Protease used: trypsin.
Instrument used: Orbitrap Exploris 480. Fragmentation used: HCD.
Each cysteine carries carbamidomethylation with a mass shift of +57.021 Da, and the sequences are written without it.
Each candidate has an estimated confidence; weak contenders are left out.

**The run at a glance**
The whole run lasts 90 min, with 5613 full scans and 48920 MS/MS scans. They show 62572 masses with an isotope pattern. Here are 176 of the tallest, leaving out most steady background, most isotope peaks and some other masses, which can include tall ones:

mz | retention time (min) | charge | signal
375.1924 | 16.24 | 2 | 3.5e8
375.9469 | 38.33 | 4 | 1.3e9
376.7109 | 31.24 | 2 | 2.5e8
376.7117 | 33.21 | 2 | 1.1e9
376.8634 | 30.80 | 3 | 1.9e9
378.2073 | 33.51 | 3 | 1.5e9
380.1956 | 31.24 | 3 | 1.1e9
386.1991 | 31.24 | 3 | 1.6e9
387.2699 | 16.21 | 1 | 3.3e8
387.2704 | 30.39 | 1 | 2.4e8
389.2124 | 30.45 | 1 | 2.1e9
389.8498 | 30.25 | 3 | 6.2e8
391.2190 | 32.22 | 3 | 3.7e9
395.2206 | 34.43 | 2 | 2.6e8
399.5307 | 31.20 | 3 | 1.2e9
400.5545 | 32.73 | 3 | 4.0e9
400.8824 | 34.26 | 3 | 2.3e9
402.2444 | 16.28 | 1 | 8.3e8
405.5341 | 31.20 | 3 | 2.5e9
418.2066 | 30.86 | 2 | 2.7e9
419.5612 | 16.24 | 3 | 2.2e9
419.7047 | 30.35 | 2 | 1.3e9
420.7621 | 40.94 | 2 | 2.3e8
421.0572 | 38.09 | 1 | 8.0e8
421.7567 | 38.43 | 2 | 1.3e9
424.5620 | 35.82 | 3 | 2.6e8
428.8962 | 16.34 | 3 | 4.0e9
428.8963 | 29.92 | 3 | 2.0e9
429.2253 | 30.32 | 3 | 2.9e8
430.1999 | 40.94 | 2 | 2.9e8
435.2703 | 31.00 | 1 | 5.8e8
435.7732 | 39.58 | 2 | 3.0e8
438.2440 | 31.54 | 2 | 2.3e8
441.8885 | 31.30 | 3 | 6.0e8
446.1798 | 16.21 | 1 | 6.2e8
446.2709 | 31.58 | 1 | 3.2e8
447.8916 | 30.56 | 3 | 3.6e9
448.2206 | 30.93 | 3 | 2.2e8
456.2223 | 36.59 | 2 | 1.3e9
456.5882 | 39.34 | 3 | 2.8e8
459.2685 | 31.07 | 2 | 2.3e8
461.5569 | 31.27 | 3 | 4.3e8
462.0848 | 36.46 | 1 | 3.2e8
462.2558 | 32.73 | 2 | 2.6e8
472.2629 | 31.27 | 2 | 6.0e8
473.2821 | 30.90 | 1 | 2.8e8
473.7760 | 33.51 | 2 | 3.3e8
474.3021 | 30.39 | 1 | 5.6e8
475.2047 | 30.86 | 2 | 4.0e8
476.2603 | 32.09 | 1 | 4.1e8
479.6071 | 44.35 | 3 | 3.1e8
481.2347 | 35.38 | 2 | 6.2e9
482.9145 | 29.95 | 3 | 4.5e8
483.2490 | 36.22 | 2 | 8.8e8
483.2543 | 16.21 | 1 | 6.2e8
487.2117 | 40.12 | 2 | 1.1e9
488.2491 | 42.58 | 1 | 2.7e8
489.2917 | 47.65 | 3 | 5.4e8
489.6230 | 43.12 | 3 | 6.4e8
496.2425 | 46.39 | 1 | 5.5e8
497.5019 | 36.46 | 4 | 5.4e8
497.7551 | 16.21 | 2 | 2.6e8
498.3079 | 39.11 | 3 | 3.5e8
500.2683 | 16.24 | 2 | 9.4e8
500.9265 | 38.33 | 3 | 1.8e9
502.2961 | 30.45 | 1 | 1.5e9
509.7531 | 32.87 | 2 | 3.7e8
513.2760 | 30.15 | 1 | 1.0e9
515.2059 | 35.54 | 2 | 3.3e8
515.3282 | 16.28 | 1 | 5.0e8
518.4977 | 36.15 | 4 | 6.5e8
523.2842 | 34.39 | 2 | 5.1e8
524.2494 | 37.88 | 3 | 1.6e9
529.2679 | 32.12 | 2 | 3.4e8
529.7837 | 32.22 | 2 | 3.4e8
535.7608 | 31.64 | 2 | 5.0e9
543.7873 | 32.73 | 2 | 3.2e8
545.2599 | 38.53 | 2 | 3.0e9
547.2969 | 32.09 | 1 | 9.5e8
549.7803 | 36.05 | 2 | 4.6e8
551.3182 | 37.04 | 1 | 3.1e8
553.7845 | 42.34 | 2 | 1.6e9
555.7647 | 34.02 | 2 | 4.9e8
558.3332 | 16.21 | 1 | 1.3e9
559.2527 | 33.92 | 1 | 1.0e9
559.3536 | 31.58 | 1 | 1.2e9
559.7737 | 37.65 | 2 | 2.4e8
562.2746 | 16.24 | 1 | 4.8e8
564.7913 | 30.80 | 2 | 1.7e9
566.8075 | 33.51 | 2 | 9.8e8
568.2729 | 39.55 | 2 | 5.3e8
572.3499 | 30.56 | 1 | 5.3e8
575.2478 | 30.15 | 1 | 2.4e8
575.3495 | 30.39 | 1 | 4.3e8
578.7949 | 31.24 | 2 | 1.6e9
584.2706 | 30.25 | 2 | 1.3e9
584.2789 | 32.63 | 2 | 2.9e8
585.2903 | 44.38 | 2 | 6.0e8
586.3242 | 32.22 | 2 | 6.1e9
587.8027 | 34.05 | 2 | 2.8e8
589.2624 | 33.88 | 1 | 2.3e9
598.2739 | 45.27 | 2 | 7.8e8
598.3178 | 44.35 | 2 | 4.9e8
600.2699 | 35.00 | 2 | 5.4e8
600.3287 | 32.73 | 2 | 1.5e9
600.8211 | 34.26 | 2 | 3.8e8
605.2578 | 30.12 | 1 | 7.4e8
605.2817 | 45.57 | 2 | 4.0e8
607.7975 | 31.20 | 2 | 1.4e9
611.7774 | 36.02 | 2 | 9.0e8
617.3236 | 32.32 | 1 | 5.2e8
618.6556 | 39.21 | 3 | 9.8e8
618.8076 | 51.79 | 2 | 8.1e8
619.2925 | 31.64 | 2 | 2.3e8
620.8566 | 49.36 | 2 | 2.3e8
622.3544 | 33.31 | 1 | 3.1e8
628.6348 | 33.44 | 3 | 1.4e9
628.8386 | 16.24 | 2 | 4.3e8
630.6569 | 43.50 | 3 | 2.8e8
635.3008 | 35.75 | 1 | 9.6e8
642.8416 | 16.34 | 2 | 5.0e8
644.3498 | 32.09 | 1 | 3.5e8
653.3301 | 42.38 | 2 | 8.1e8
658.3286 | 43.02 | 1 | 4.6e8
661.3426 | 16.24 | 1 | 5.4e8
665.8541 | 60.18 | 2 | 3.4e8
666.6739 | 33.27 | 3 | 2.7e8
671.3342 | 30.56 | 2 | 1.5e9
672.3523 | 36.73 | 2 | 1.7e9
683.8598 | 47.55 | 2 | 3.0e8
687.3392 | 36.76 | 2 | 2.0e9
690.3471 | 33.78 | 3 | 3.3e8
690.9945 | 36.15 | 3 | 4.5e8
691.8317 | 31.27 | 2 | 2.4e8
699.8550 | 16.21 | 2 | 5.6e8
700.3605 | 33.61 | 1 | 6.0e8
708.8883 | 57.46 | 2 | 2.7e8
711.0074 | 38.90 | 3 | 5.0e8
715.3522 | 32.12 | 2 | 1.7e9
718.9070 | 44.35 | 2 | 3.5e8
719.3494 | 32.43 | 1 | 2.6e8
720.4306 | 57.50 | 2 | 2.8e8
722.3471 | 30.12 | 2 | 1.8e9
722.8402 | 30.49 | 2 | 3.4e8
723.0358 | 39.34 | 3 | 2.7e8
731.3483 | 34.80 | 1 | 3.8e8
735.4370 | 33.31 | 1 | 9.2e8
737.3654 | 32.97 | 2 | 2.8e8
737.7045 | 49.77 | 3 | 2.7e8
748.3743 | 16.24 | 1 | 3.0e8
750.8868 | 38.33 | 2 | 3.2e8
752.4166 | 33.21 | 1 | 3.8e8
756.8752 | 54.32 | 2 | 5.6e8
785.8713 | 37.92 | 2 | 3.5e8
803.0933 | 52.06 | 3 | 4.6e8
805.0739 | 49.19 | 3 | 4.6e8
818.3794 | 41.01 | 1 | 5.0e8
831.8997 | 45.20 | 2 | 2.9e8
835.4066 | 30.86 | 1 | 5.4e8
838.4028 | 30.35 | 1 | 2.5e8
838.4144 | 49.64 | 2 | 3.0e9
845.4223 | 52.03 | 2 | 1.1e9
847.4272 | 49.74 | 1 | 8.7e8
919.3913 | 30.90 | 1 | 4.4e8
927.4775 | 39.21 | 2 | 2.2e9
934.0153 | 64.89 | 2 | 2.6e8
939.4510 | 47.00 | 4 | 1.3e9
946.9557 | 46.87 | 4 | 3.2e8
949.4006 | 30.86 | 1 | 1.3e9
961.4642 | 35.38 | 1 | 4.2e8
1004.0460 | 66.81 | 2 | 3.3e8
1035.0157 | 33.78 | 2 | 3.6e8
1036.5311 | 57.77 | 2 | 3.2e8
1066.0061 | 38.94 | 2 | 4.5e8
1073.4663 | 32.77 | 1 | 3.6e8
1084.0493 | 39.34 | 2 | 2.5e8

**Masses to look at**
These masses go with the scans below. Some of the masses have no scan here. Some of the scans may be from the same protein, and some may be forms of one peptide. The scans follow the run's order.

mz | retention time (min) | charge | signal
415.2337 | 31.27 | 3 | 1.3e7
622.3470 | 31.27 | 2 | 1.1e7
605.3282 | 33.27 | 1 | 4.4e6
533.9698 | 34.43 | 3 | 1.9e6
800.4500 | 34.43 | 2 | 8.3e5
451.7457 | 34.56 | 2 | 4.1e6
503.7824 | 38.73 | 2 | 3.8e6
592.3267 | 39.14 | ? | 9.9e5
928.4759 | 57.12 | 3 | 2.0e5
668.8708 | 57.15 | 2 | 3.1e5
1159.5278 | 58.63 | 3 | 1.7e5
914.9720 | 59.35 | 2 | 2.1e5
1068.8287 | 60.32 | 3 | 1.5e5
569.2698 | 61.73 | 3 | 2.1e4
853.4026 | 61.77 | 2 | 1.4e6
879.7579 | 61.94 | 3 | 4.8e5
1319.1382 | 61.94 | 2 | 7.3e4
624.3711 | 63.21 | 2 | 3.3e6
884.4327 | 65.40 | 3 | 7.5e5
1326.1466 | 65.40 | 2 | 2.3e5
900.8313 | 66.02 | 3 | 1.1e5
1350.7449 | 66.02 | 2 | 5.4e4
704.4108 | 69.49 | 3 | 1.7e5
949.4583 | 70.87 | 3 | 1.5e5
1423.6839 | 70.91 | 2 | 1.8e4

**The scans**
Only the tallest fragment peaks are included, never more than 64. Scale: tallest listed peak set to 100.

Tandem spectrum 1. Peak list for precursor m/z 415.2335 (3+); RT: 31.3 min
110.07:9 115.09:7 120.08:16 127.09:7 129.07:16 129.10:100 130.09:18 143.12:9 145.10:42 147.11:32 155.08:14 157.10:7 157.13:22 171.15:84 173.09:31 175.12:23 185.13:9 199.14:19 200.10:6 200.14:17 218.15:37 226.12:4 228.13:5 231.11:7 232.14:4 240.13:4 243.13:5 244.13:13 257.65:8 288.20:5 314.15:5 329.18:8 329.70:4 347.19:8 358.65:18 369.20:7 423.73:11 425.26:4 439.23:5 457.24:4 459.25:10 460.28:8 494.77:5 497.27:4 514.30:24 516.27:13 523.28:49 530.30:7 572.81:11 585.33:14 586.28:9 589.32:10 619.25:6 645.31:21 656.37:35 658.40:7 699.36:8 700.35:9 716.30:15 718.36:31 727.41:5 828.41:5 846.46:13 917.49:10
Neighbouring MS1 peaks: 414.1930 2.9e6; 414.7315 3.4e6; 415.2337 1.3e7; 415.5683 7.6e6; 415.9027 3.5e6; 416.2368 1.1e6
Call: VVGAAKEEIEAK
Reliability: firm
Other possibilities: none in contention
Marked peaks:
- 129.10: y1-H2O
- 130.09: y1-NH3
- 147.11: y1
- 171.15: a2
- 199.14: b2
- 200.10: GAA internal
- 200.14: y2-H2O
- 218.15: y2
- 228.13: VGA internal
- 329.18: y3-H2O
- 347.19: y3
- 423.73: y7^2+
- 459.25: y8^2+
- 460.28: y4
- 494.77: y9^2+
- 523.28: y10^2+
- 572.81: y11^2+
- 589.32: y5
- 700.35: y6-H2O
- 718.36: y6
- 846.46: y7
- 917.49: y8

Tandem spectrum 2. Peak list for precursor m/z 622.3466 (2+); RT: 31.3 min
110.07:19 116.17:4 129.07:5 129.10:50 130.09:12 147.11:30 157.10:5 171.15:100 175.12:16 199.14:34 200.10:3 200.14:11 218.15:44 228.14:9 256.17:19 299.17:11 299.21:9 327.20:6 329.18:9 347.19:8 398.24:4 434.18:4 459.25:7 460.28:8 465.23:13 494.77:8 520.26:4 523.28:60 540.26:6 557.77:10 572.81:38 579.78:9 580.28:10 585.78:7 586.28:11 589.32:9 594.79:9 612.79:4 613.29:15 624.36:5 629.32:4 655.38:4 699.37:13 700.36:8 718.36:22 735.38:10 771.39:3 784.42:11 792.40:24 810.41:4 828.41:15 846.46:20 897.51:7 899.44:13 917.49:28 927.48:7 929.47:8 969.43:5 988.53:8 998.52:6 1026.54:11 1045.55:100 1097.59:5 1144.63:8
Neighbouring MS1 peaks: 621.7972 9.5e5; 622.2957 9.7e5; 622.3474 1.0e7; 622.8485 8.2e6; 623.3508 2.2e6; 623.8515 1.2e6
Same neutral mass as scan 1, at another charge and at about the same time. Recurring here: scan 1's y5, y6, y7, y8, y8^2+, y9^2+, y10^2+ and y11^2+.
Call: VVGAAKEEIEAK
Reliability: firm
Other possibilities: none in contention
Marked peaks:
- 129.07: GA internal
- 129.10: y1-H2O
- 130.09: y1-NH3
- 147.11: y1
- 157.10: VG internal
- 171.15: a2
- 199.14: b2
- 200.10: GAA internal
- 200.14: y2-H2O
- 218.15: y2
- 228.14: VGA internal
- 256.17: b3
- 299.17: VGAA internal
- 299.21: a4
- 327.20: b4
- 329.18: y3-H2O
- 347.19: y3
- 398.24: b5
- 459.25: y8^2+
- 460.28: y4
- 494.77: y9^2+
- 523.28: y10^2+
- 572.81: y11^2+
- 589.32: y5
- 655.38: b7
- 700.36: y6-H2O
- 718.36: y6
- 784.42: b8
- 846.46: y7
- 897.51: b9
- 917.49: y8
- 988.53: y9
- 1026.54: b10
- 1045.55: y10
- 1097.59: b11
- 1144.63: y11

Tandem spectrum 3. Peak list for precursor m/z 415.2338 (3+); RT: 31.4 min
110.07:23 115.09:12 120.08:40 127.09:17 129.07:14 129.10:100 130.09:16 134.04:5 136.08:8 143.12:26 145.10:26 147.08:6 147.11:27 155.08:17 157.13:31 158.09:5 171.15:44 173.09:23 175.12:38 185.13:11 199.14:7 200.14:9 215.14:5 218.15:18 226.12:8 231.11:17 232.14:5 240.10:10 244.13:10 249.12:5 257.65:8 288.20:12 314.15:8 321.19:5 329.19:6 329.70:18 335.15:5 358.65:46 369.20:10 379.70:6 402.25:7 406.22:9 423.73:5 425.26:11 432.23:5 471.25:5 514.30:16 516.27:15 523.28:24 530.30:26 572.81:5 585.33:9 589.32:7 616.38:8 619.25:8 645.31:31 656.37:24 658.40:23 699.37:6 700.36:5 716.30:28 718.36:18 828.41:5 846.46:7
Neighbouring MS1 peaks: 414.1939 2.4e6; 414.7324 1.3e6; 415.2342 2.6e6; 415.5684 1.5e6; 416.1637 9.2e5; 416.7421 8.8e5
Same precursor as scan 1 and at about the same time. Recurring here: scan 1's y1, y2, y5, y6, y7, y7^2+, y10^2+ and y11^2+.
Call: VVGAAKEEIEAK
Reliability: firm
Other possibilities: none in contention
Marked peaks:
- 129.10: y1-H2O
- 130.09: y1-NH3
- 147.11: y1
- 171.15: a2
- 199.14: b2
- 200.14: y2-H2O
- 218.15: y2
- 423.73: y7^2+
- 523.28: y10^2+
- 572.81: y11^2+
- 589.32: y5
- 700.36: y6-H2O
- 718.36: y6
- 846.46: y7

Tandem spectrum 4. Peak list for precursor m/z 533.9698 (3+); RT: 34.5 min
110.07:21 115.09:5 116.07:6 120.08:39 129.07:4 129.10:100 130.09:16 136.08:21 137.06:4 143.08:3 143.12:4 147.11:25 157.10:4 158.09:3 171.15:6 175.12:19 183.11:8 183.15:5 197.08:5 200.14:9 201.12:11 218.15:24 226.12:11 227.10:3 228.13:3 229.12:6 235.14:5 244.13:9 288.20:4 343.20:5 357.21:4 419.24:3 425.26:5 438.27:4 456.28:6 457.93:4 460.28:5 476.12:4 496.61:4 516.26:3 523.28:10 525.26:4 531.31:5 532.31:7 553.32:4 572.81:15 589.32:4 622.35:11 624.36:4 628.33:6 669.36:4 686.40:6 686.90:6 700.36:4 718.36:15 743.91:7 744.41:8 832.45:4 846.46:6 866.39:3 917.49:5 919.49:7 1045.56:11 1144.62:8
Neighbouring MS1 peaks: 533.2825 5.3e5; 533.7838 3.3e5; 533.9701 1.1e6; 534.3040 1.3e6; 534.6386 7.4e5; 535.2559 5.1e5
Relative to scan 3, this peptide measures about 356.21 Da heavier. Shared peaks include that scan's y1, y2, y5, y6, y7, y10^2+ and y11^2+.
Call: LDKVVGAAKEEIEAK
Reliability: firm
Other possibilities: none in contention
Marked peaks:
- 129.10: y1-H2O
- 130.09: y1-NH3
- 147.11: y1
- 200.14: y2-H2O
- 201.12: a2
- 218.15: y2
- 228.13: VGA internal
- 229.12: b2
- 343.20: DKV internal
- 357.21: b3
- 438.27: b4-H2O
- 456.28: b4
- 457.93: y13^3+
- 460.28: y4
- 523.28: y10^2+
- 572.81: y11^2+
- 589.32: y5
- 622.35: y12^2+
- 686.40: y13^2+
- 700.36: y6-H2O
- 718.36: y6
- 743.91: y14^2+
- 744.41: y14^2+ isotope
- 846.46: y7
- 917.49: y8
- 1045.56: y10
- 1144.62: y11

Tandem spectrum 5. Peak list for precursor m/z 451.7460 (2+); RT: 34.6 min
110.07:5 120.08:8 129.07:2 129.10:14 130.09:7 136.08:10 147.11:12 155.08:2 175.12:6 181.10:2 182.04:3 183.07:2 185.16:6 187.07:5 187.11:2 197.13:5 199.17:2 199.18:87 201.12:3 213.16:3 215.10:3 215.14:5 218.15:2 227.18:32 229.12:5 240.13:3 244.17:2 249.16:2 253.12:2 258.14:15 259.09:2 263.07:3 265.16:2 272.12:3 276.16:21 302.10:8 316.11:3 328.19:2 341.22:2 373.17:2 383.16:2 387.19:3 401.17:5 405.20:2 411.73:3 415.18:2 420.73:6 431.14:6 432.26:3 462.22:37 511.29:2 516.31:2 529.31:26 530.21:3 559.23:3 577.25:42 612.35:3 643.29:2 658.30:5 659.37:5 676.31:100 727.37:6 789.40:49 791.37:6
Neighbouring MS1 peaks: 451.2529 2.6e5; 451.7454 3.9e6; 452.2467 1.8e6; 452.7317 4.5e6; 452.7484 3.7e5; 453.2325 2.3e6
Call: ILVDGEEK
Reliability: firm
Other possibilities: none in contention
Marked peaks:
- 129.10: y1-H2O
- 130.09: y1-NH3
- 147.11: y1
- 185.16: LV-CO internal
- 187.07: GE internal
- 187.11: VD-CO internal
- 199.18: a2
- 213.16: LV internal
- 215.10: VD internal
- 227.18: b2
- 258.14: y2-H2O
- 259.09: EE internal
- 272.12: VDG internal
- 276.16: y2
- 302.10: DGE internal
- 316.11: GEE internal
- 328.19: LVD internal
- 387.19: y3-H2O
- 401.17: VDGE internal
- 405.20: y3
- 431.14: DGEE internal
- 462.22: y4
- 559.23: y5-H2O
- 577.25: y5
- 658.30: y6-H2O
- 676.31: y6
- 789.40: y7

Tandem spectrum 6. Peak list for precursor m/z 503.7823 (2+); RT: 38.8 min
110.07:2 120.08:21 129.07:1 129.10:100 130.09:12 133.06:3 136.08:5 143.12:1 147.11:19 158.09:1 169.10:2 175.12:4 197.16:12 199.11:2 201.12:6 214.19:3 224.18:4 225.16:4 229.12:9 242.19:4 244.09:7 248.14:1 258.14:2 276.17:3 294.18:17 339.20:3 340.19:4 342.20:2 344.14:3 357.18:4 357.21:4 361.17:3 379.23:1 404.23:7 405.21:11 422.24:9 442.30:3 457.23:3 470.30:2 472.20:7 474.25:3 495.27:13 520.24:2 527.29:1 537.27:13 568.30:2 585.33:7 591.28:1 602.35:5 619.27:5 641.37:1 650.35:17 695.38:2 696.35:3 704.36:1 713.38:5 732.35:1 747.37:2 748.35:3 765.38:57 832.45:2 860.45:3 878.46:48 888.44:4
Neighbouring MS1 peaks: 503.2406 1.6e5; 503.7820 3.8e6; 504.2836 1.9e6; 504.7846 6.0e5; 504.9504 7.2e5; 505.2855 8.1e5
Call: KLDIDQFK
Reliability: firm
Other possibilities: none in contention
Marked peaks:
- 120.08: imm. F
- 129.10: y1-H2O
- 130.09: y1-NH3
- 147.11: y1
- 201.12: LD-CO internal
- 214.19: a2
- 224.18: b2-H2O
- 225.16: b2-NH3
- 229.12: LD internal
- 242.19: b2
- 244.09: DQ internal
- 276.17: y2-H2O
- 294.18: y2
- 339.20: b3-H2O
- 340.19: b3-NH3
- 342.20: LDI internal
- 344.14: DID internal
- 357.18: IDQ internal
- 357.21: b3
- 404.23: y3-H2O
- 405.21: y3-NH3
- 422.24: y3
- 442.30: a4
- 457.23: LDID internal
- 470.30: b4
- 472.20: DIDQ internal
- 495.27: prec-NH3^2+
- 520.24: y4-NH3
- 537.27: y4
- 568.30: b5-NH3
- 585.33: b5
- 650.35: y5
- 695.38: b6-H2O
- 696.35: b6-NH3
- 713.38: b6
- 747.37: y6-H2O
- 748.35: y6-NH3
- 765.38: y6
- 832.45: a7
- 860.45: b7
- 878.46: y7

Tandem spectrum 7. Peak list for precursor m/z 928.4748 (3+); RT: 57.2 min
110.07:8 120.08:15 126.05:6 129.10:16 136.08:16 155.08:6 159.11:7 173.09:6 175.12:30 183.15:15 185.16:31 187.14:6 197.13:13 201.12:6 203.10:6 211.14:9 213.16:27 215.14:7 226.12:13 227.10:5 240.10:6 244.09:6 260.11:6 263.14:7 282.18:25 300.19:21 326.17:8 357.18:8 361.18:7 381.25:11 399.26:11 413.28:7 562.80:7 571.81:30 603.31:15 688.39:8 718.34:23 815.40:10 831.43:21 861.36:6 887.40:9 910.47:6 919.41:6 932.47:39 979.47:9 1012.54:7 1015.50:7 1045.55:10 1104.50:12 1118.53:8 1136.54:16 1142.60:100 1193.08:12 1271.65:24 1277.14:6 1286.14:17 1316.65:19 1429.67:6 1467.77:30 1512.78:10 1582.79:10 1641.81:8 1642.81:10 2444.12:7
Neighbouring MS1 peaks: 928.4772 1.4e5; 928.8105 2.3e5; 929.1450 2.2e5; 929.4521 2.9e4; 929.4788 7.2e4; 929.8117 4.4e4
Call: VLSVLNEASCKDPVEPLTLDEIADR
Reliability: firm
Other possibilities: none in contention
Marked peaks:
- 175.12: y1
- 183.15: PL-CO internal
- 185.16: a2
- 187.14: LT-CO internal
- 197.13: PV internal
- 201.12: LS internal
- 211.14: PL internal
- 213.16: b2
- 215.14: LT internal
- 227.10: EP internal
- 244.09: NE internal
- 282.18: b3-H2O
- 300.19: b3
- 326.17: PVE internal
- 357.18: LNE internal
- 361.18: y3
- 381.25: b4-H2O
- 399.26: b4
- 413.28: LSVL internal
- 562.80: y10-H2O^2+
- 571.81: y10^2+
- 603.31: y5
- 718.34: y6
- 831.43: y7
- 932.47: y8
- 979.47: y17^2+
- 1045.55: y9
- 1136.54: y20^2+
- 1142.60: y10
- 1193.08: y21^2+
- 1271.65: y11
- 1277.14: y23-H2O^2+
- 1286.14: y23^2+
- 1316.65: b12
- 1467.77: y13
- 1512.78: b14
- 1582.79: y14
- 1641.81: b15
- 1642.81: b15 isotope

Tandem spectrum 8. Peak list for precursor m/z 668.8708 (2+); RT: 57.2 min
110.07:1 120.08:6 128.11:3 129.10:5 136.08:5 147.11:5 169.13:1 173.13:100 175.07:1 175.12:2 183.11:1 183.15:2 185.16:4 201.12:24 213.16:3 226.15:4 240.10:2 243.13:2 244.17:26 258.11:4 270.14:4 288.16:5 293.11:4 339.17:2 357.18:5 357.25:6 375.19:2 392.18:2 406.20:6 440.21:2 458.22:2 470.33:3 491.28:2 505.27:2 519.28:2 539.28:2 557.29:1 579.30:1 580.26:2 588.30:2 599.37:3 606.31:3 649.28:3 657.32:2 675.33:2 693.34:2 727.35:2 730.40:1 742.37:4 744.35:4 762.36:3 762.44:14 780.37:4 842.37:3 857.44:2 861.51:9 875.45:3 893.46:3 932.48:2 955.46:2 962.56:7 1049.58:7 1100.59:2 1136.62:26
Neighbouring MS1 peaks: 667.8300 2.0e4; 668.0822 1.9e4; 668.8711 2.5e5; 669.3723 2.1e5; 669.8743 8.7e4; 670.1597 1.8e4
Call: SISSTVYELLPK
Reliability: firm
Other possibilities: none in contention
Marked peaks:
- 129.10: y1-H2O
- 136.08: imm. Y
- 147.11: y1
- 173.13: a2
- 175.07: SS internal
- 183.11: b2-H2O
- 201.12: b2
- 226.15: y2-H2O
- 243.13: EL internal
- 244.17: y2
- 270.14: b3-H2O
- 288.16: b3
- 293.11: YE internal
- 357.18: b4-H2O
- 357.25: y3
- 375.19: b4
- 392.18: VYE internal
- 406.20: YEL internal
- 458.22: b5-H2O
- 470.33: y4
- 505.27: VYEL internal
- 519.28: YELL internal
- 557.29: b6-H2O
- 599.37: y5
- 762.44: y6
- 861.51: y7
- 962.56: y8
- 1049.58: y9
- 1136.62: y10

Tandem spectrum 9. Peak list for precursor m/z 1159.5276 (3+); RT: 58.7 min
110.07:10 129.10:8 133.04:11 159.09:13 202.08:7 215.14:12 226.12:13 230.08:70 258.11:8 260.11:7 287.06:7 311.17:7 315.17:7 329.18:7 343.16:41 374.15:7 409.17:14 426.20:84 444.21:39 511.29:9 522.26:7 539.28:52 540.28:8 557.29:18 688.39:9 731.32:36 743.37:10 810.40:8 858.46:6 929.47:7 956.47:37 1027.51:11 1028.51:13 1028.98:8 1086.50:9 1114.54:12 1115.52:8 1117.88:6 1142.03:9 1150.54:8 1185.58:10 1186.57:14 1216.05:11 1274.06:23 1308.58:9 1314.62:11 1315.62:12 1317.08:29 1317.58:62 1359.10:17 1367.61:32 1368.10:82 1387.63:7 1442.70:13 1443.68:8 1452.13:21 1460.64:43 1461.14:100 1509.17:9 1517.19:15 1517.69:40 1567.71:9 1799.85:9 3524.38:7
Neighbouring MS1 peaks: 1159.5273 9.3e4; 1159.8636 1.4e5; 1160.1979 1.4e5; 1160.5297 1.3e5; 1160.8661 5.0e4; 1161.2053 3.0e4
Call: DNLTLWTSDMQDDAADEIKEASAPKPTEEQQ
Reliability: firm
Other possibilities: none in contention
Marked peaks:
- 159.09: imm. W
- 202.08: a2
- 215.14: LT internal
- 230.08: b2
- 258.11: y2-NH3
- 260.11: MQ internal
- 311.17: NLT-H2O internal
- 315.17: a3
- 329.18: NLT internal
- 343.16: b3
- 426.20: b4-H2O
- 444.21: b4
- 539.28: b5-H2O
- 557.29: b5
- 731.32: y6
- 743.37: b6
- 956.47: y8
- 1027.51: y9
- 1028.51: y9 isotope
- 1028.98: y19^2+
- 1086.50: y20^2+
- 1114.54: y10
- 1142.03: y21-NH3^2+
- 1150.54: y21^2+
- 1185.58: y11
- 1186.57: y11 isotope
- 1216.05: y22^2+
- 1308.58: y24-NH3^2+
- 1314.62: y12
- 1315.62: y12 isotope
- 1317.08: y24^2+
- 1317.58: y24^2+ isotope
- 1359.10: y25-NH3^2+
- 1367.61: y25^2+
- 1368.10: y25^2+ isotope
- 1442.70: y13
- 1452.13: y26-NH3^2+
- 1460.64: y26^2+
- 1461.14: y26^2+ isotope
- 1517.19: y27^2+
- 1517.69: y27^2+ isotope
- 1567.71: y28^2+
- 1799.85: y16

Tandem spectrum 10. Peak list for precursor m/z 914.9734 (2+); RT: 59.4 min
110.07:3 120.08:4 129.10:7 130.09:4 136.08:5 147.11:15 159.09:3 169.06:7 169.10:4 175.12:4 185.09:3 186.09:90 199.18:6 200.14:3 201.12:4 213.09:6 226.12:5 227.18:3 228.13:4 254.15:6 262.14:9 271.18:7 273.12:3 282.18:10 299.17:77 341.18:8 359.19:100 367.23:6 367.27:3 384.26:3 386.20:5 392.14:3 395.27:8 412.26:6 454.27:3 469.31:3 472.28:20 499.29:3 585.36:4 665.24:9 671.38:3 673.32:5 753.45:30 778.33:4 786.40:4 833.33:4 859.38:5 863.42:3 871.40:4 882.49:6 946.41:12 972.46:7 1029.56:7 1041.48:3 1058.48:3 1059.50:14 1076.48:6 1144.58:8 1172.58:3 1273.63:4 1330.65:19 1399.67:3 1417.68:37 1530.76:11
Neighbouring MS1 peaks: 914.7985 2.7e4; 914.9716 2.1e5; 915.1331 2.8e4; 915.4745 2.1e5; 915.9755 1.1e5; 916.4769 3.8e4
Call: ANLLSGEDFEPALIPDK
Reliability: firm
Other possibilities: none in contention
Marked peaks:
- 120.08: imm. F
- 129.10: y1-H2O
- 130.09: y1-NH3
- 147.11: y1
- 169.06: b2-NH3
- 169.10: PA internal
- 185.09: PD-CO internal
- 186.09: b2
- 199.18: LL-CO internal
- 200.14: NL-CO internal
- 201.12: LS internal
- 213.09: PD internal
- 227.18: LL internal
- 228.13: NL internal
- 262.14: y2
- 271.18: a3
- 282.18: PAL internal
- 299.17: b3
- 341.18: y3-H2O
- 359.19: y3
- 384.26: a4
- 392.14: EDF internal
- 395.27: PALI internal
- 412.26: b4
- 454.27: y4-H2O
- 472.28: y4
- 499.29: b5
- 585.36: y5
- 753.45: y7
- 882.49: y8
- 1029.56: y9
- 1058.48: b10-H2O
- 1076.48: b10
- 1144.58: y10
- 1273.63: y11
- 1330.65: y12
- 1399.67: y13-H2O
- 1417.68: y13
- 1530.76: y14

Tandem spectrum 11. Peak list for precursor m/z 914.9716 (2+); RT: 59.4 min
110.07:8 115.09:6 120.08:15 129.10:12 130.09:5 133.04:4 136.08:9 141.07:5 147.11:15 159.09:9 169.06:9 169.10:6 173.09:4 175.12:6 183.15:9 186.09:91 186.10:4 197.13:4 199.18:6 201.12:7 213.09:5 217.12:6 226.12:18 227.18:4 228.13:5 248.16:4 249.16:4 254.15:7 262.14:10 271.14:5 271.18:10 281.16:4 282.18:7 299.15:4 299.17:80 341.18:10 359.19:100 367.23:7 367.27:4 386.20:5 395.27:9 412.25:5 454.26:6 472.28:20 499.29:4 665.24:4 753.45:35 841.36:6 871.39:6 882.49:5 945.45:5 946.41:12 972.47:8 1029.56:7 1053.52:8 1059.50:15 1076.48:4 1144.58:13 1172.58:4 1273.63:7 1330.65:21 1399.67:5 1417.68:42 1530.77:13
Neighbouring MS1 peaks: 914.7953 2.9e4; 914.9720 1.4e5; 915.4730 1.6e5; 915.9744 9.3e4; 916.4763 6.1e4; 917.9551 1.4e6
Same precursor as scan 10 and at about the same time. Shared peaks include scan 10's y7, y8, y9, y10, y11, y12, y13 and y14.
Call: ANLLSGEDFEPALIPDK
Reliability: firm
Other possibilities: none in contention
Marked peaks:
- 120.08: imm. F
- 129.10: y1-H2O
- 130.09: y1-NH3
- 147.11: y1
- 169.06: b2-NH3
- 169.10: PA internal
- 186.09: b2
- 199.18: LL-CO internal
- 201.12: LS internal
- 213.09: PD internal
- 227.18: LL internal
- 228.13: NL internal
- 262.14: y2
- 271.18: a3
- 281.16: b3-H2O
- 282.18: PAL internal
- 299.17: b3
- 341.18: y3-H2O
- 359.19: y3
- 395.27: PALI internal
- 412.25: b4
- 454.26: y4-H2O
- 472.28: y4
- 499.29: b5
- 753.45: y7
- 882.49: y8
- 1029.56: y9
- 1076.48: b10
- 1144.58: y10
- 1273.63: y11
- 1330.65: y12
- 1399.67: y13-H2O
- 1417.68: y13
- 1530.77: y14

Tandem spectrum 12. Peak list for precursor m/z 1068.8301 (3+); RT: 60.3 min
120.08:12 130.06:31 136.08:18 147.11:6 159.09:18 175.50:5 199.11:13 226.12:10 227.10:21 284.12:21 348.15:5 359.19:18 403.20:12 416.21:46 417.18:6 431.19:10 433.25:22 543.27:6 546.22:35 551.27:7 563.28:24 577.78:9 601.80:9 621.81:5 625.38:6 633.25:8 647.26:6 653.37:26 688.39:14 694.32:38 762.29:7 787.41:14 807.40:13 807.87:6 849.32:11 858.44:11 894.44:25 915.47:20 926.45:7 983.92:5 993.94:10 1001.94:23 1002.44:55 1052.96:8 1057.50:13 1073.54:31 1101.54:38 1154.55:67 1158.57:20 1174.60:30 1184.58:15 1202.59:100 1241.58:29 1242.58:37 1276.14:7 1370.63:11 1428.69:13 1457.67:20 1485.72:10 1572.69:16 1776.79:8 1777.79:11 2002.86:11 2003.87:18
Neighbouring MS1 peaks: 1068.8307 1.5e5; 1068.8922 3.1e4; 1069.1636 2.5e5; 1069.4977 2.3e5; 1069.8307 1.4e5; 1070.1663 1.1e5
Call: YLRPQEAGWTPEGFDSESPYSIMFGPDK
Reliability: firm
Other possibilities: none in contention
Marked peaks:
- 120.08: imm. F
- 136.08: imm. Y
- 147.11: y1
- 159.09: imm. W
- 199.11: TP internal
- 226.12: PQ internal
- 227.10: PE internal
- 284.12: PEG internal
- 348.15: SPY internal
- 359.19: y3
- 416.21: y4
- 417.18: FGPD internal
- 431.19: PEGF internal
- 433.25: b3
- 546.22: PEGFD internal
- 551.27: b9^2+
- 563.28: y5
- 577.78: y10^2+
- 601.80: b10^2+
- 633.25: PEGFDS internal
- 694.32: y6
- 787.41: b6
- 807.40: y7
- 858.44: b7
- 894.44: y8
- 915.47: b8
- 1001.94: y18^2+
- 1057.50: y9
- 1101.54: b9
- 1154.55: y10
- 1174.60: a10
- 1184.58: b10-H2O
- 1202.59: b10
- 1241.58: y11
- 1242.58: y11 isotope
- 1370.63: y12
- 1428.69: b12
- 1457.67: y13
- 1485.72: b13
- 1572.69: y14
- 1776.79: y16
- 1777.79: y16 isotope
- 2002.86: y18
- 2003.87: y18 isotope

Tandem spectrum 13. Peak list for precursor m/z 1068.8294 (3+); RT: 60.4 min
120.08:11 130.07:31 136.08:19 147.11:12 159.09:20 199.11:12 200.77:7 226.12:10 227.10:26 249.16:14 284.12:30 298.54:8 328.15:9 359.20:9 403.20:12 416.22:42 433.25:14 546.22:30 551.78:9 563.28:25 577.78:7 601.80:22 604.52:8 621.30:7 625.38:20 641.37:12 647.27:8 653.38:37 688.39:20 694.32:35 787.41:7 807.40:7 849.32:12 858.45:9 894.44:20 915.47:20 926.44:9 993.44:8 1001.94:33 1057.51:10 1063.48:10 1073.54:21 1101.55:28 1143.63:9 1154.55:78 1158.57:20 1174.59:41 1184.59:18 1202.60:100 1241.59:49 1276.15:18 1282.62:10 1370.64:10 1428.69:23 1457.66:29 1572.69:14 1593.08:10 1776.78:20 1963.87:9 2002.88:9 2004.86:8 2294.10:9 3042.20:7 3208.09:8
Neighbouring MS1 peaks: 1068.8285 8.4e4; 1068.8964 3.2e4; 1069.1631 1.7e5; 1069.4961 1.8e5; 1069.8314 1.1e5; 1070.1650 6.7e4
Same precursor as scan 12 and at about the same time. The peaks in common include scan 12's y10^2+, y11, y12, y13, y14, y16, y18 and y18^2+.
Call: YLRPQEAGWTPEGFDSESPYSIMFGPDK
Reliability: firm
Other possibilities: none in contention
Marked peaks:
- 120.08: imm. F
- 136.08: imm. Y
- 147.11: y1
- 159.09: imm. W
- 199.11: TP internal
- 226.12: PQ internal
- 227.10: PE internal
- 249.16: a2
- 284.12: PEG internal
- 328.15: TPE internal
- 359.20: y3
- 416.22: y4
- 433.25: b3
- 546.22: PEGFD internal
- 563.28: y5
- 577.78: y10^2+
- 601.80: b10^2+
- 621.30: y11^2+
- 694.32: y6
- 787.41: b6
- 807.40: y7
- 858.45: b7
- 894.44: y8
- 915.47: b8
- 1001.94: y18^2+
- 1057.51: y9
- 1101.55: b9
- 1154.55: y10
- 1174.59: a10
- 1184.59: b10-H2O
- 1202.60: b10
- 1241.59: y11
- 1282.62: b11-NH3
- 1370.64: y12
- 1428.69: b12
- 1457.66: y13
- 1572.69: y14
- 1776.78: y16
- 1963.87: b17
- 2002.88: y18

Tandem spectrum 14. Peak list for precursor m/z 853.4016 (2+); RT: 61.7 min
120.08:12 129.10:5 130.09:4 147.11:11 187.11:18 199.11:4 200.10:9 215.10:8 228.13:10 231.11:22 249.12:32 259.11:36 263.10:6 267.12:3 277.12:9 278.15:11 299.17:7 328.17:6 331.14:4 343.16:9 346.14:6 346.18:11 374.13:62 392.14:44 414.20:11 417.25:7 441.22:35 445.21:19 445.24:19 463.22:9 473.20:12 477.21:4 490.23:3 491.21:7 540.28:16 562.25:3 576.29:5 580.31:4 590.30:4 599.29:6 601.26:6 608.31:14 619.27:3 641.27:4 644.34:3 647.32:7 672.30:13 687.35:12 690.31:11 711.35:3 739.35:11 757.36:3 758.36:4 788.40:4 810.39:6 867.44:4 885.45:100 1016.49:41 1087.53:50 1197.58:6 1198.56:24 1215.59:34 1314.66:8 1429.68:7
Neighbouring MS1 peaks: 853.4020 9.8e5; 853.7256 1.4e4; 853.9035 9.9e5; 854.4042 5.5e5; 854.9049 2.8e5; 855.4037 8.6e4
Call: EFDVQAMPTFVYMK
Reliability: firm
Other possibilities: none in contention
Marked peaks:
- 120.08: imm. F
- 129.10: y1-H2O
- 130.09: y1-NH3
- 147.11: y1
- 187.11: DV-CO internal
- 199.11: PT internal
- 200.10: QA internal
- 215.10: DV internal
- 228.13: VQ internal
- 249.12: a2
- 259.11: b2-H2O
- 263.10: FD internal
- 277.12: b2
- 278.15: y2
- 299.17: VQA internal
- 328.17: PTF-H2O internal
- 331.14: QAM internal
- 343.16: DVQ internal
- 346.18: PTF internal
- 374.13: b3-H2O
- 392.14: b3
- 414.20: DVQA internal
- 441.22: y3
- 445.24: PTFV internal
- 463.22: a4
- 473.20: b4-H2O
- 477.21: MPTF internal
- 490.23: FDVQ internal
- 491.21: b4
- 540.28: y4
- 599.29: y10-H2O^2+
- 601.26: b5-H2O
- 608.31: PTFVY internal
- 619.27: b5
- 672.30: b6-H2O
- 687.35: y5
- 690.31: b6
- 739.35: PTFVYM internal
- 788.40: y6
- 867.44: y7-H2O
- 885.45: y7
- 1016.49: y8
- 1087.53: y9
- 1197.58: y10-H2O
- 1198.56: y10-NH3
- 1215.59: y10
- 1314.66: y11
- 1429.68: y12

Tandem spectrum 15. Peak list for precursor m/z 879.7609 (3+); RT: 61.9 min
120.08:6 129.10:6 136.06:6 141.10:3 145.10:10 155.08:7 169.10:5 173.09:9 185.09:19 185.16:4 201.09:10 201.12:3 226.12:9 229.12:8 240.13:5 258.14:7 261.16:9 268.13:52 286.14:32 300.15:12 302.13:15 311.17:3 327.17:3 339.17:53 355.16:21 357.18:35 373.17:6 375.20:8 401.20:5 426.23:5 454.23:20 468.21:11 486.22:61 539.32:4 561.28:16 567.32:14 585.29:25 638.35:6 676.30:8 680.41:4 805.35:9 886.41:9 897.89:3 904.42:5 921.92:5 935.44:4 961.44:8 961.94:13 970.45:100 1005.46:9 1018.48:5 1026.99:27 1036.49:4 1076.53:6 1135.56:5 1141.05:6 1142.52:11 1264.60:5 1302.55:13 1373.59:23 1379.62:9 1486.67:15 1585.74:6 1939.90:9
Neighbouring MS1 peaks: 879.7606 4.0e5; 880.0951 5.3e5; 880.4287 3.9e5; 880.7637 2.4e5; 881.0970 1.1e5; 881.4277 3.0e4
Call: (ac)-AATAEVIPAGEVIACHTVEDWNNK
Reliability: firm
Other possibilities: none in contention
Marked peaks:
- 129.10: y1-H2O
- 141.10: PA-CO internal
- 145.10: AT-CO internal
- 155.08: AT-H2O internal
- 169.10: PA internal
- 173.09: AT internal
- 185.09: b2
- 201.09: AE internal
- 201.12: TV internal
- 226.12: PAG internal
- 229.12: EV internal
- 258.14: a3
- 261.16: y2
- 268.13: b3-H2O
- 286.14: b3
- 300.15: AEV internal
- 302.13: TAE internal
- 339.17: b4-H2O
- 355.16: PAGE internal
- 357.18: b4
- 373.17: ATAE internal
- 375.20: y3
- 401.20: TAEV internal
- 454.23: PAGEV internal
- 468.21: b5-H2O
- 486.22: b5
- 561.28: y4
- 585.29: b6
- 676.30: y5
- 805.35: y6
- 886.41: y15^2+
- 904.42: y7
- 921.92: y16^2+
- 961.44: y17-H2O^2+
- 961.94: y17-NH3^2+
- 970.45: y17^2+
- 1005.46: y8
- 1018.48: y18-NH3^2+
- 1026.99: y18^2+
- 1076.53: y19^2+
- 1141.05: y20^2+
- 1142.52: y9
- 1302.55: y10
- 1373.59: y11
- 1486.67: y12
- 1585.74: y13
- 1939.90: y17

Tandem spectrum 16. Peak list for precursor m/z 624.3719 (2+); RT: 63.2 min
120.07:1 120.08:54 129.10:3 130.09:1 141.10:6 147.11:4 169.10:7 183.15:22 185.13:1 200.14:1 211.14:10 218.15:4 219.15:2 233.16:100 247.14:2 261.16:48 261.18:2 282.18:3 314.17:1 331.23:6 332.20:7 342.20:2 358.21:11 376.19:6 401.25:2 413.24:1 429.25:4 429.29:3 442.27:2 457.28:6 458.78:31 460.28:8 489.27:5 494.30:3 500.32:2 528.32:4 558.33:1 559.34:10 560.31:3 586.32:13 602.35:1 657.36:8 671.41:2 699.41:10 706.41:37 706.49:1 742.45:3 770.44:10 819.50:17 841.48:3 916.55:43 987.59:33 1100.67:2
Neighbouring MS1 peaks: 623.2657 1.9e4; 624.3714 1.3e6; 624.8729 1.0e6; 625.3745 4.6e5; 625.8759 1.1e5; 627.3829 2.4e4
Call: FIAPIFVELAK
Reliability: firm
Other possibilities: none in contention
Marked peaks:
- 120.08: imm. F
- 129.10: y1-H2O
- 130.09: y1-NH3
- 141.10: AP-CO internal
- 147.11: y1
- 169.10: AP internal
- 183.15: PI-CO internal
- 185.13: IA internal
- 200.14: y2-H2O
- 211.14: PI internal
- 218.15: y2
- 219.15: FV-CO internal
- 233.16: a2
- 247.14: FV internal
- 261.16: b2
- 282.18: IAP internal
- 314.17: ELA internal
- 331.23: y3
- 332.20: b3
- 342.20: VEL internal
- 358.21: PIF internal
- 376.19: FVE internal
- 401.25: a4
- 413.24: VELA internal
- 429.25: b4
- 442.27: y4-H2O
- 457.28: PIFV internal
- 458.78: y8^2+
- 460.28: y4
- 489.27: IFVE internal
- 494.30: y9^2+
- 559.34: y5
- 586.32: PIFVE internal
- 699.41: PIFVEL internal
- 706.41: y6
- 819.50: y7
- 916.55: y8
- 987.59: y9
- 1100.67: y10

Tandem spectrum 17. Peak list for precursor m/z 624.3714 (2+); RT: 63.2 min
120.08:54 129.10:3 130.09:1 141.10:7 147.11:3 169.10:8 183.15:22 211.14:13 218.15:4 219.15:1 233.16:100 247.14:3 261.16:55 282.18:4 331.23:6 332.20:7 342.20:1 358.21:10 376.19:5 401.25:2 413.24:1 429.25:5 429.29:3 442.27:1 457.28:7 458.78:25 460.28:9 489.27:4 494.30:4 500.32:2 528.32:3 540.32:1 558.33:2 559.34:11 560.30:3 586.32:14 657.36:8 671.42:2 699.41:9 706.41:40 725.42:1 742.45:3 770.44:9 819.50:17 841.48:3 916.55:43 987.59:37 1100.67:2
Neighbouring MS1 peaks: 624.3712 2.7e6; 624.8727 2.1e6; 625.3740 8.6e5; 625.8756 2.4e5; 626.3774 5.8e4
Same precursor as scan 16 and at about the same time. Recurring here: that scan's y5, y6, y7, y8, y8^2+, y9, y9^2+ and y10.
Call: FIAPIFVELAK
Reliability: firm
Other possibilities: none in contention
Marked peaks:
- 120.08: imm. F
- 129.10: y1-H2O
- 130.09: y1-NH3
- 141.10: AP-CO internal
- 147.11: y1
- 169.10: AP internal
- 183.15: PI-CO internal
- 211.14: PI internal
- 218.15: y2
- 219.15: FV-CO internal
- 233.16: a2
- 247.14: FV internal
- 261.16: b2
- 282.18: IAP internal
- 331.23: y3
- 332.20: b3
- 342.20: VEL internal
- 358.21: PIF internal
- 376.19: FVE internal
- 401.25: a4
- 413.24: VELA internal
- 429.25: b4
- 442.27: y4-H2O
- 457.28: PIFV internal
- 458.78: y8^2+
- 460.28: y4
- 489.27: IFVE internal
- 494.30: y9^2+
- 559.34: y5
- 586.32: PIFVE internal
- 699.41: PIFVEL internal
- 706.41: y6
- 819.50: y7
- 916.55: y8
- 987.59: y9
- 1100.67: y10

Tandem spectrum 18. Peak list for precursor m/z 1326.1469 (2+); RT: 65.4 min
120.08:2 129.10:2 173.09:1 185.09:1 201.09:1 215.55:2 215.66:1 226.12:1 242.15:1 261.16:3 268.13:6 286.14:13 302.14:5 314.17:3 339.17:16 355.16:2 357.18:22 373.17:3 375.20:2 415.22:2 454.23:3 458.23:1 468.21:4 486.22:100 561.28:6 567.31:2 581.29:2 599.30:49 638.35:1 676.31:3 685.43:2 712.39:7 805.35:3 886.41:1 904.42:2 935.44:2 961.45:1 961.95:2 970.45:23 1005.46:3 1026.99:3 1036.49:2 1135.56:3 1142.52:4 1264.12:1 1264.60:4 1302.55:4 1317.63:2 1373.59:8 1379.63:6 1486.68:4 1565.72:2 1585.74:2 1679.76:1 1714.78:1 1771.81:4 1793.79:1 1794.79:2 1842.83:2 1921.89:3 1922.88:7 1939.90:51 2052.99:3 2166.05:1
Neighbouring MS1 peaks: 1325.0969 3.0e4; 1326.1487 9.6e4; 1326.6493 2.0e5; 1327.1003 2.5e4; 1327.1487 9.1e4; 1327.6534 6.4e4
Call: (ac)-AATAELIPAGEVIACHTVEDWNNK
Reliability: firm
Other possibilities: none in contention
Marked peaks:
- 129.10: y1-H2O
- 173.09: AT internal
- 185.09: b2
- 201.09: AE internal
- 226.12: PAG internal
- 261.16: y2
- 268.13: b3-H2O
- 286.14: b3
- 302.14: TAE internal
- 314.17: AEL internal
- 339.17: b4-H2O
- 355.16: PAGE internal
- 357.18: b4
- 373.17: ATAE internal
- 375.20: y3
- 415.22: TAEL internal
- 454.23: PAGEV internal
- 458.23: a5
- 468.21: b5-H2O
- 486.22: b5
- 561.28: y4
- 567.31: PAGEVI internal
- 581.29: b6-H2O
- 599.30: b6
- 676.31: y5
- 712.39: b7
- 805.35: y6
- 886.41: y15^2+
- 904.42: y7
- 961.45: y17-H2O^2+
- 961.95: y17-H2O^2+ isotope
- 970.45: y17^2+
- 1005.46: y8
- 1026.99: y18^2+
- 1142.52: y9
- 1302.55: y10
- 1317.63: prec-NH3^2+
- 1373.59: y11
- 1486.68: y12
- 1585.74: y13
- 1714.78: y14
- 1771.81: y15
- 1842.83: y16
- 1921.89: y17-H2O
- 1922.88: y17-NH3
- 1939.90: y17
- 2052.99: y18
- 2166.05: y19

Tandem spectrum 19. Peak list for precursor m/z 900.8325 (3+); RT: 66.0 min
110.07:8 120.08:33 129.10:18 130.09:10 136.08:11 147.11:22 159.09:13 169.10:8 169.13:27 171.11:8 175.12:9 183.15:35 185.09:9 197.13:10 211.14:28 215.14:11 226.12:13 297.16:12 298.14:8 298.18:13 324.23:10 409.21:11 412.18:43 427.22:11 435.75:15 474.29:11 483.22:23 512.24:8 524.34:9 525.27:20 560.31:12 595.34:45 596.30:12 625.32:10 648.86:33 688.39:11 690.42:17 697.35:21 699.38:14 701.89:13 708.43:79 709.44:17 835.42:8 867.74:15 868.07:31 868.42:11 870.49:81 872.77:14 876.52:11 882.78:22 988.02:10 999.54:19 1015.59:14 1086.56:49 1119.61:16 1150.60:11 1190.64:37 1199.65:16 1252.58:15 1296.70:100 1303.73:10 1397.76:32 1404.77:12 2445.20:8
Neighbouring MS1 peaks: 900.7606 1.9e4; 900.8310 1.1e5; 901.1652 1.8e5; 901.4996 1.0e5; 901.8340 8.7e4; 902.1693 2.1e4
Call: SPSPLLLPAQDAITPLSEPEAVDLVK
Reliability: firm
Other possibilities: none in contention
Marked peaks:
- 129.10: y1-H2O
- 130.09: y1-NH3
- 147.11: y1
- 169.10: PA internal
- 171.11: AV internal
- 183.15: PL-CO internal
- 185.09: b2
- 197.13: IT-H2O internal
- 211.14: PL internal
- 215.14: IT internal
- 297.16: PAQ internal
- 298.14: PEA internal
- 298.18: SPL internal
- 324.23: PLL internal
- 412.18: PAQD internal
- 427.22: PLSE internal
- 435.75: y8^2+
- 474.29: y4
- 483.22: PAQDA internal
- 512.24: PEAVD internal
- 595.34: b6
- 596.30: PAQDAI internal
- 625.32: PEAVDL internal
- 648.86: y12^2+
- 690.42: b7-H2O
- 699.38: y13^2+
- 708.43: b7
- 870.49: y8
- 876.52: b9
- 988.02: y19-H2O^2+
- 999.54: y9
- 1086.56: y10
- 1119.61: b11
- 1190.64: b12
- 1199.65: y11
- 1296.70: y12
- 1303.73: b13
- 1397.76: y13
- 1404.77: b14

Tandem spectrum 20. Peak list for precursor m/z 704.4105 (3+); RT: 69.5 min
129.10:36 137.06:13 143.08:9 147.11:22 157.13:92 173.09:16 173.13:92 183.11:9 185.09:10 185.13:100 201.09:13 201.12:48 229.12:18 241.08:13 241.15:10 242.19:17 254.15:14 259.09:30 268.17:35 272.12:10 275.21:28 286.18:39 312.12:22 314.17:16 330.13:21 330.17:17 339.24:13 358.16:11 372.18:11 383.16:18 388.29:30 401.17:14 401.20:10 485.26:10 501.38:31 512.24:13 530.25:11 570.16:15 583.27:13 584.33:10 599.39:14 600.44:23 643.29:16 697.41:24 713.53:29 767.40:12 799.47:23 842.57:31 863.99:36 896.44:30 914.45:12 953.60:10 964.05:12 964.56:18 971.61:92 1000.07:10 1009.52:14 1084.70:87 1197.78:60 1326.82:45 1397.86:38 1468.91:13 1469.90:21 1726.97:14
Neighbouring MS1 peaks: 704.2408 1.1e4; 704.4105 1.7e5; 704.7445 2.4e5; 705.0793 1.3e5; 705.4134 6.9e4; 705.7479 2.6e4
Call: IATVEEAAELIEELVLLKK
Reliability: firm
Other possibilities: none in contention
Marked peaks:
- 129.10: y1-H2O
- 143.08: AA internal
- 147.11: y1
- 157.13: a2
- 173.09: AT internal
- 173.13: TV-CO internal
- 183.11: TV-H2O internal
- 185.13: b2
- 201.09: EA internal
- 201.12: TV internal
- 229.12: VE internal
- 241.08: EE-H2O internal
- 242.19: LK internal
- 259.09: EE internal
- 268.17: b3-H2O
- 272.12: EAA internal
- 275.21: y2
- 286.18: b3
- 312.12: EEA-H2O internal
- 314.17: AEL internal
- 330.13: EEA internal
- 330.17: TVE internal
- 358.16: VEE internal
- 372.18: IEE internal
- 388.29: y3
- 401.17: EEAA internal
- 401.20: ATVE internal
- 485.26: ELIE internal
- 501.38: y4
- 599.39: y10^2+
- 600.44: y5
- 713.53: y6
- 767.40: b8-H2O
- 799.47: y14^2+
- 842.57: y7
- 863.99: y15^2+
- 896.44: b9-H2O
- 914.45: b9
- 953.60: y8-H2O
- 964.05: y17^2+
- 964.56: y17^2+ isotope
- 971.61: y8
- 1009.52: b10-H2O
- 1084.70: y9
- 1197.78: y10
- 1326.82: y11
- 1397.86: y12
- 1468.91: y13
- 1726.97: y15

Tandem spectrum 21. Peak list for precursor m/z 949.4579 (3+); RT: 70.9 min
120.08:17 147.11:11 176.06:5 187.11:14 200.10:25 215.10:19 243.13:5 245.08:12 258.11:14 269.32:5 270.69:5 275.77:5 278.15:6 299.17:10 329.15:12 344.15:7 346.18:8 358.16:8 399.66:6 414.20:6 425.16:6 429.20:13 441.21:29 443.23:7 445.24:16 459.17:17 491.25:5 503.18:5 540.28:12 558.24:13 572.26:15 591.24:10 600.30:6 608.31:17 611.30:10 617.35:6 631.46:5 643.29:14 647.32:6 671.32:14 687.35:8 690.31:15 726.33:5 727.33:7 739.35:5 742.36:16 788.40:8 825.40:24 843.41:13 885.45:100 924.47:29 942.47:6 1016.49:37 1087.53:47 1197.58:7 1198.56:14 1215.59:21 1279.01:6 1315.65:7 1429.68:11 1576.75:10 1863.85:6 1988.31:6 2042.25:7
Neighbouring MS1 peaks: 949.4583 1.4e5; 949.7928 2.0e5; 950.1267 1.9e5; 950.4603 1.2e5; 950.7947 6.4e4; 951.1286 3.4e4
Relative to scan 14, the neutral mass is about 1140.56 Da heavier. Shared peaks include scan 14's y4, y5, y6, y7, y8, y9, y10 and y12.
Call: VDVDELATVAQEFDVQAMPTFVYMK
Reliability: firm
Other possibilities: none in contention
Marked peaks:
- 120.08: imm. F
- 147.11: y1
- 187.11: a2
- 200.10: AQ internal
- 215.10: b2
- 243.13: EL internal
- 245.08: DE internal
- 258.11: QE internal
- 278.15: y2
- 299.17: VAQ internal
- 329.15: AQE internal
- 344.15: VDE internal
- 346.18: PTF internal
- 358.16: DEL internal
- 414.20: DVQA internal
- 429.20: b4
- 441.21: y3
- 443.23: y7^2+
- 445.24: PTFV internal
- 459.17: DVDE internal
- 540.28: y4
- 558.24: b5
- 608.31: PTFVY internal
- 671.32: b6
- 687.35: y5
- 742.36: b7
- 788.40: y6
- 825.40: b8-H2O
- 843.41: b8
- 885.45: y7
- 924.47: b9-H2O
- 942.47: b9
- 1016.49: y8
- 1087.53: y9
- 1197.58: y10-H2O
- 1198.56: y10-NH3
- 1215.59: y10
- 1429.68: y12
- 1576.75: y13

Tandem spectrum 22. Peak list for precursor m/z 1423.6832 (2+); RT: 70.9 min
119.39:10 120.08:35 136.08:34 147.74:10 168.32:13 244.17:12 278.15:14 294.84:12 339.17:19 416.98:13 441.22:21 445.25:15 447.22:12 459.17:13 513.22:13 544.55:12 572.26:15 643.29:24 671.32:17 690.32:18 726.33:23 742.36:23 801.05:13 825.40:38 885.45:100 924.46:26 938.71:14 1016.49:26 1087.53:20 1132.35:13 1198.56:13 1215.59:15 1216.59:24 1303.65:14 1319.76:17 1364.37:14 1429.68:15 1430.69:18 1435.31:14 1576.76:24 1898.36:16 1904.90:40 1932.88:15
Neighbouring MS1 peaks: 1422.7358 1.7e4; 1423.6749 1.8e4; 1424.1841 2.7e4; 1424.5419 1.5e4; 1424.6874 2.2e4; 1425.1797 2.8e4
Same neutral mass as scan 21, in a different charge state and at about the same time. Recurring here: scan 21's y2, y3, y7, y8, y9, y10, y12 and y13.
Call: VDVDELATVAQEFDVQAMPTFVYMK
Reliability: good
Other possibilities: none in contention
Marked peaks:
- 120.08: imm. F
- 136.08: imm. Y
- 278.15: y2
- 441.22: y3
- 459.17: DVDE internal
- 671.32: b6
- 742.36: b7
- 825.40: b8-H2O
- 885.45: y7
- 924.46: b9-H2O
- 1016.49: y8
- 1087.53: y9
- 1198.56: y10-NH3
- 1215.59: y10
- 1429.68: y12
- 1430.69: y12 isotope
- 1576.76: y13
- 1904.90: y16

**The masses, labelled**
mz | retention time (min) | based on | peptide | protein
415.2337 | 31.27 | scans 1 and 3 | VVGAAKEEIEAK | THL-1
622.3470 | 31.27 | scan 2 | VVGAAKEEIEAK | THL-1
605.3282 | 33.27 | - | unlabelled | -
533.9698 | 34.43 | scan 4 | LDKVVGAAKEEIEAK | THL-1
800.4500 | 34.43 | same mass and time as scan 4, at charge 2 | LDKVVGAAKEEIEAK | THL-1
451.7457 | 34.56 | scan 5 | ILVDGEEK | Calnexin homolog (A0ABQ7XCY3)
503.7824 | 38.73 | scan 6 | KLDIDQFK | Uncharacterized protein (A0ABQ7XWT5)
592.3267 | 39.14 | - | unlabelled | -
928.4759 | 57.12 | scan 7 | VLSVLNEASCKDPVEPLTLDEIADR | Glucose-6-phosphate isomerase (A0A078H954)
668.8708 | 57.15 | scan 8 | SISSTVYELLPK | Uncharacterized protein (A0ABQ7XWT5)
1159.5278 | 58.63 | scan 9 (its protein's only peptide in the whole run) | DNLTLWTSDMQDDAADEIKEASAPKPTEEQQ | hypothetical protein (A0A816QDI8) (rests on one peptide)
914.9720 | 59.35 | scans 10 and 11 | ANLLSGEDFEPALIPDK | a variant or close relative of Calnexin homolog (A0ABQ7XCY3)
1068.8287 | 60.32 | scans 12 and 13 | YLRPQEAGWTPEGFDSESPYSIMFGPDK | Calnexin homolog (A0ABQ7XCY3)
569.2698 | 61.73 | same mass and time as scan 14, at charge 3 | EFDVQAMPTFVYMK | THL-1
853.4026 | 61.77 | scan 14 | EFDVQAMPTFVYMK | THL-1
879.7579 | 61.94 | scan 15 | (ac)-AATAEVIPAGEVIACHTVEDWNNK | THL-1
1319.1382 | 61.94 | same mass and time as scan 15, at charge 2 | (ac)-AATAEVIPAGEVIACHTVEDWNNK | THL-1
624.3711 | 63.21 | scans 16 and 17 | FIAPIFVELAK | THL-1
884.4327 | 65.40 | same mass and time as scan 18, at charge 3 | (ac)-AATAELIPAGEVIACHTVEDWNNK | a variant or close relative of THL-1
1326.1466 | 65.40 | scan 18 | (ac)-AATAELIPAGEVIACHTVEDWNNK | a variant or close relative of THL-1
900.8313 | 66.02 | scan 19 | SPSPLLLPAQDAITPLSEPEAVDLVK | Small ribosomal subunit protein uS15 N-terminal domain-containing protein (A0ABQ7Z241)
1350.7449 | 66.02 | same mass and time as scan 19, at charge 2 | SPSPLLLPAQDAITPLSEPEAVDLVK | Small ribosomal subunit protein uS15 N-terminal domain-containing protein (A0ABQ7Z241)
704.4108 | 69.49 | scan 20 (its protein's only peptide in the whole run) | IATVEEAAELIEELVLLKK | ACL1.A3 (rests on one peptide)
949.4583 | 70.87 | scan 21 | VDVDELATVAQEFDVQAMPTFVYMK | THL-1
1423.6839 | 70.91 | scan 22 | VDVDELATVAQEFDVQAMPTFVYMK | THL-1

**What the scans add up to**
- Scans 1, 2, 3, 4, 14, 15, 16, 17, 18, 21 and 22: 7 peptides of Thioredoxin H-type 1 (THL-1, P68177) or of its close relatives.
- Scans 5, 10, 11, 12 and 13: 3 peptides of Calnexin homolog (HID58_093618, A0ABQ7XCY3) or of its close relatives.
- Scans 6 and 8: 2 peptides of Uncharacterized protein (HID58_088654, A0ABQ7XWT5). These scans cover residues 71-82 and 176-183 of its 455 residues.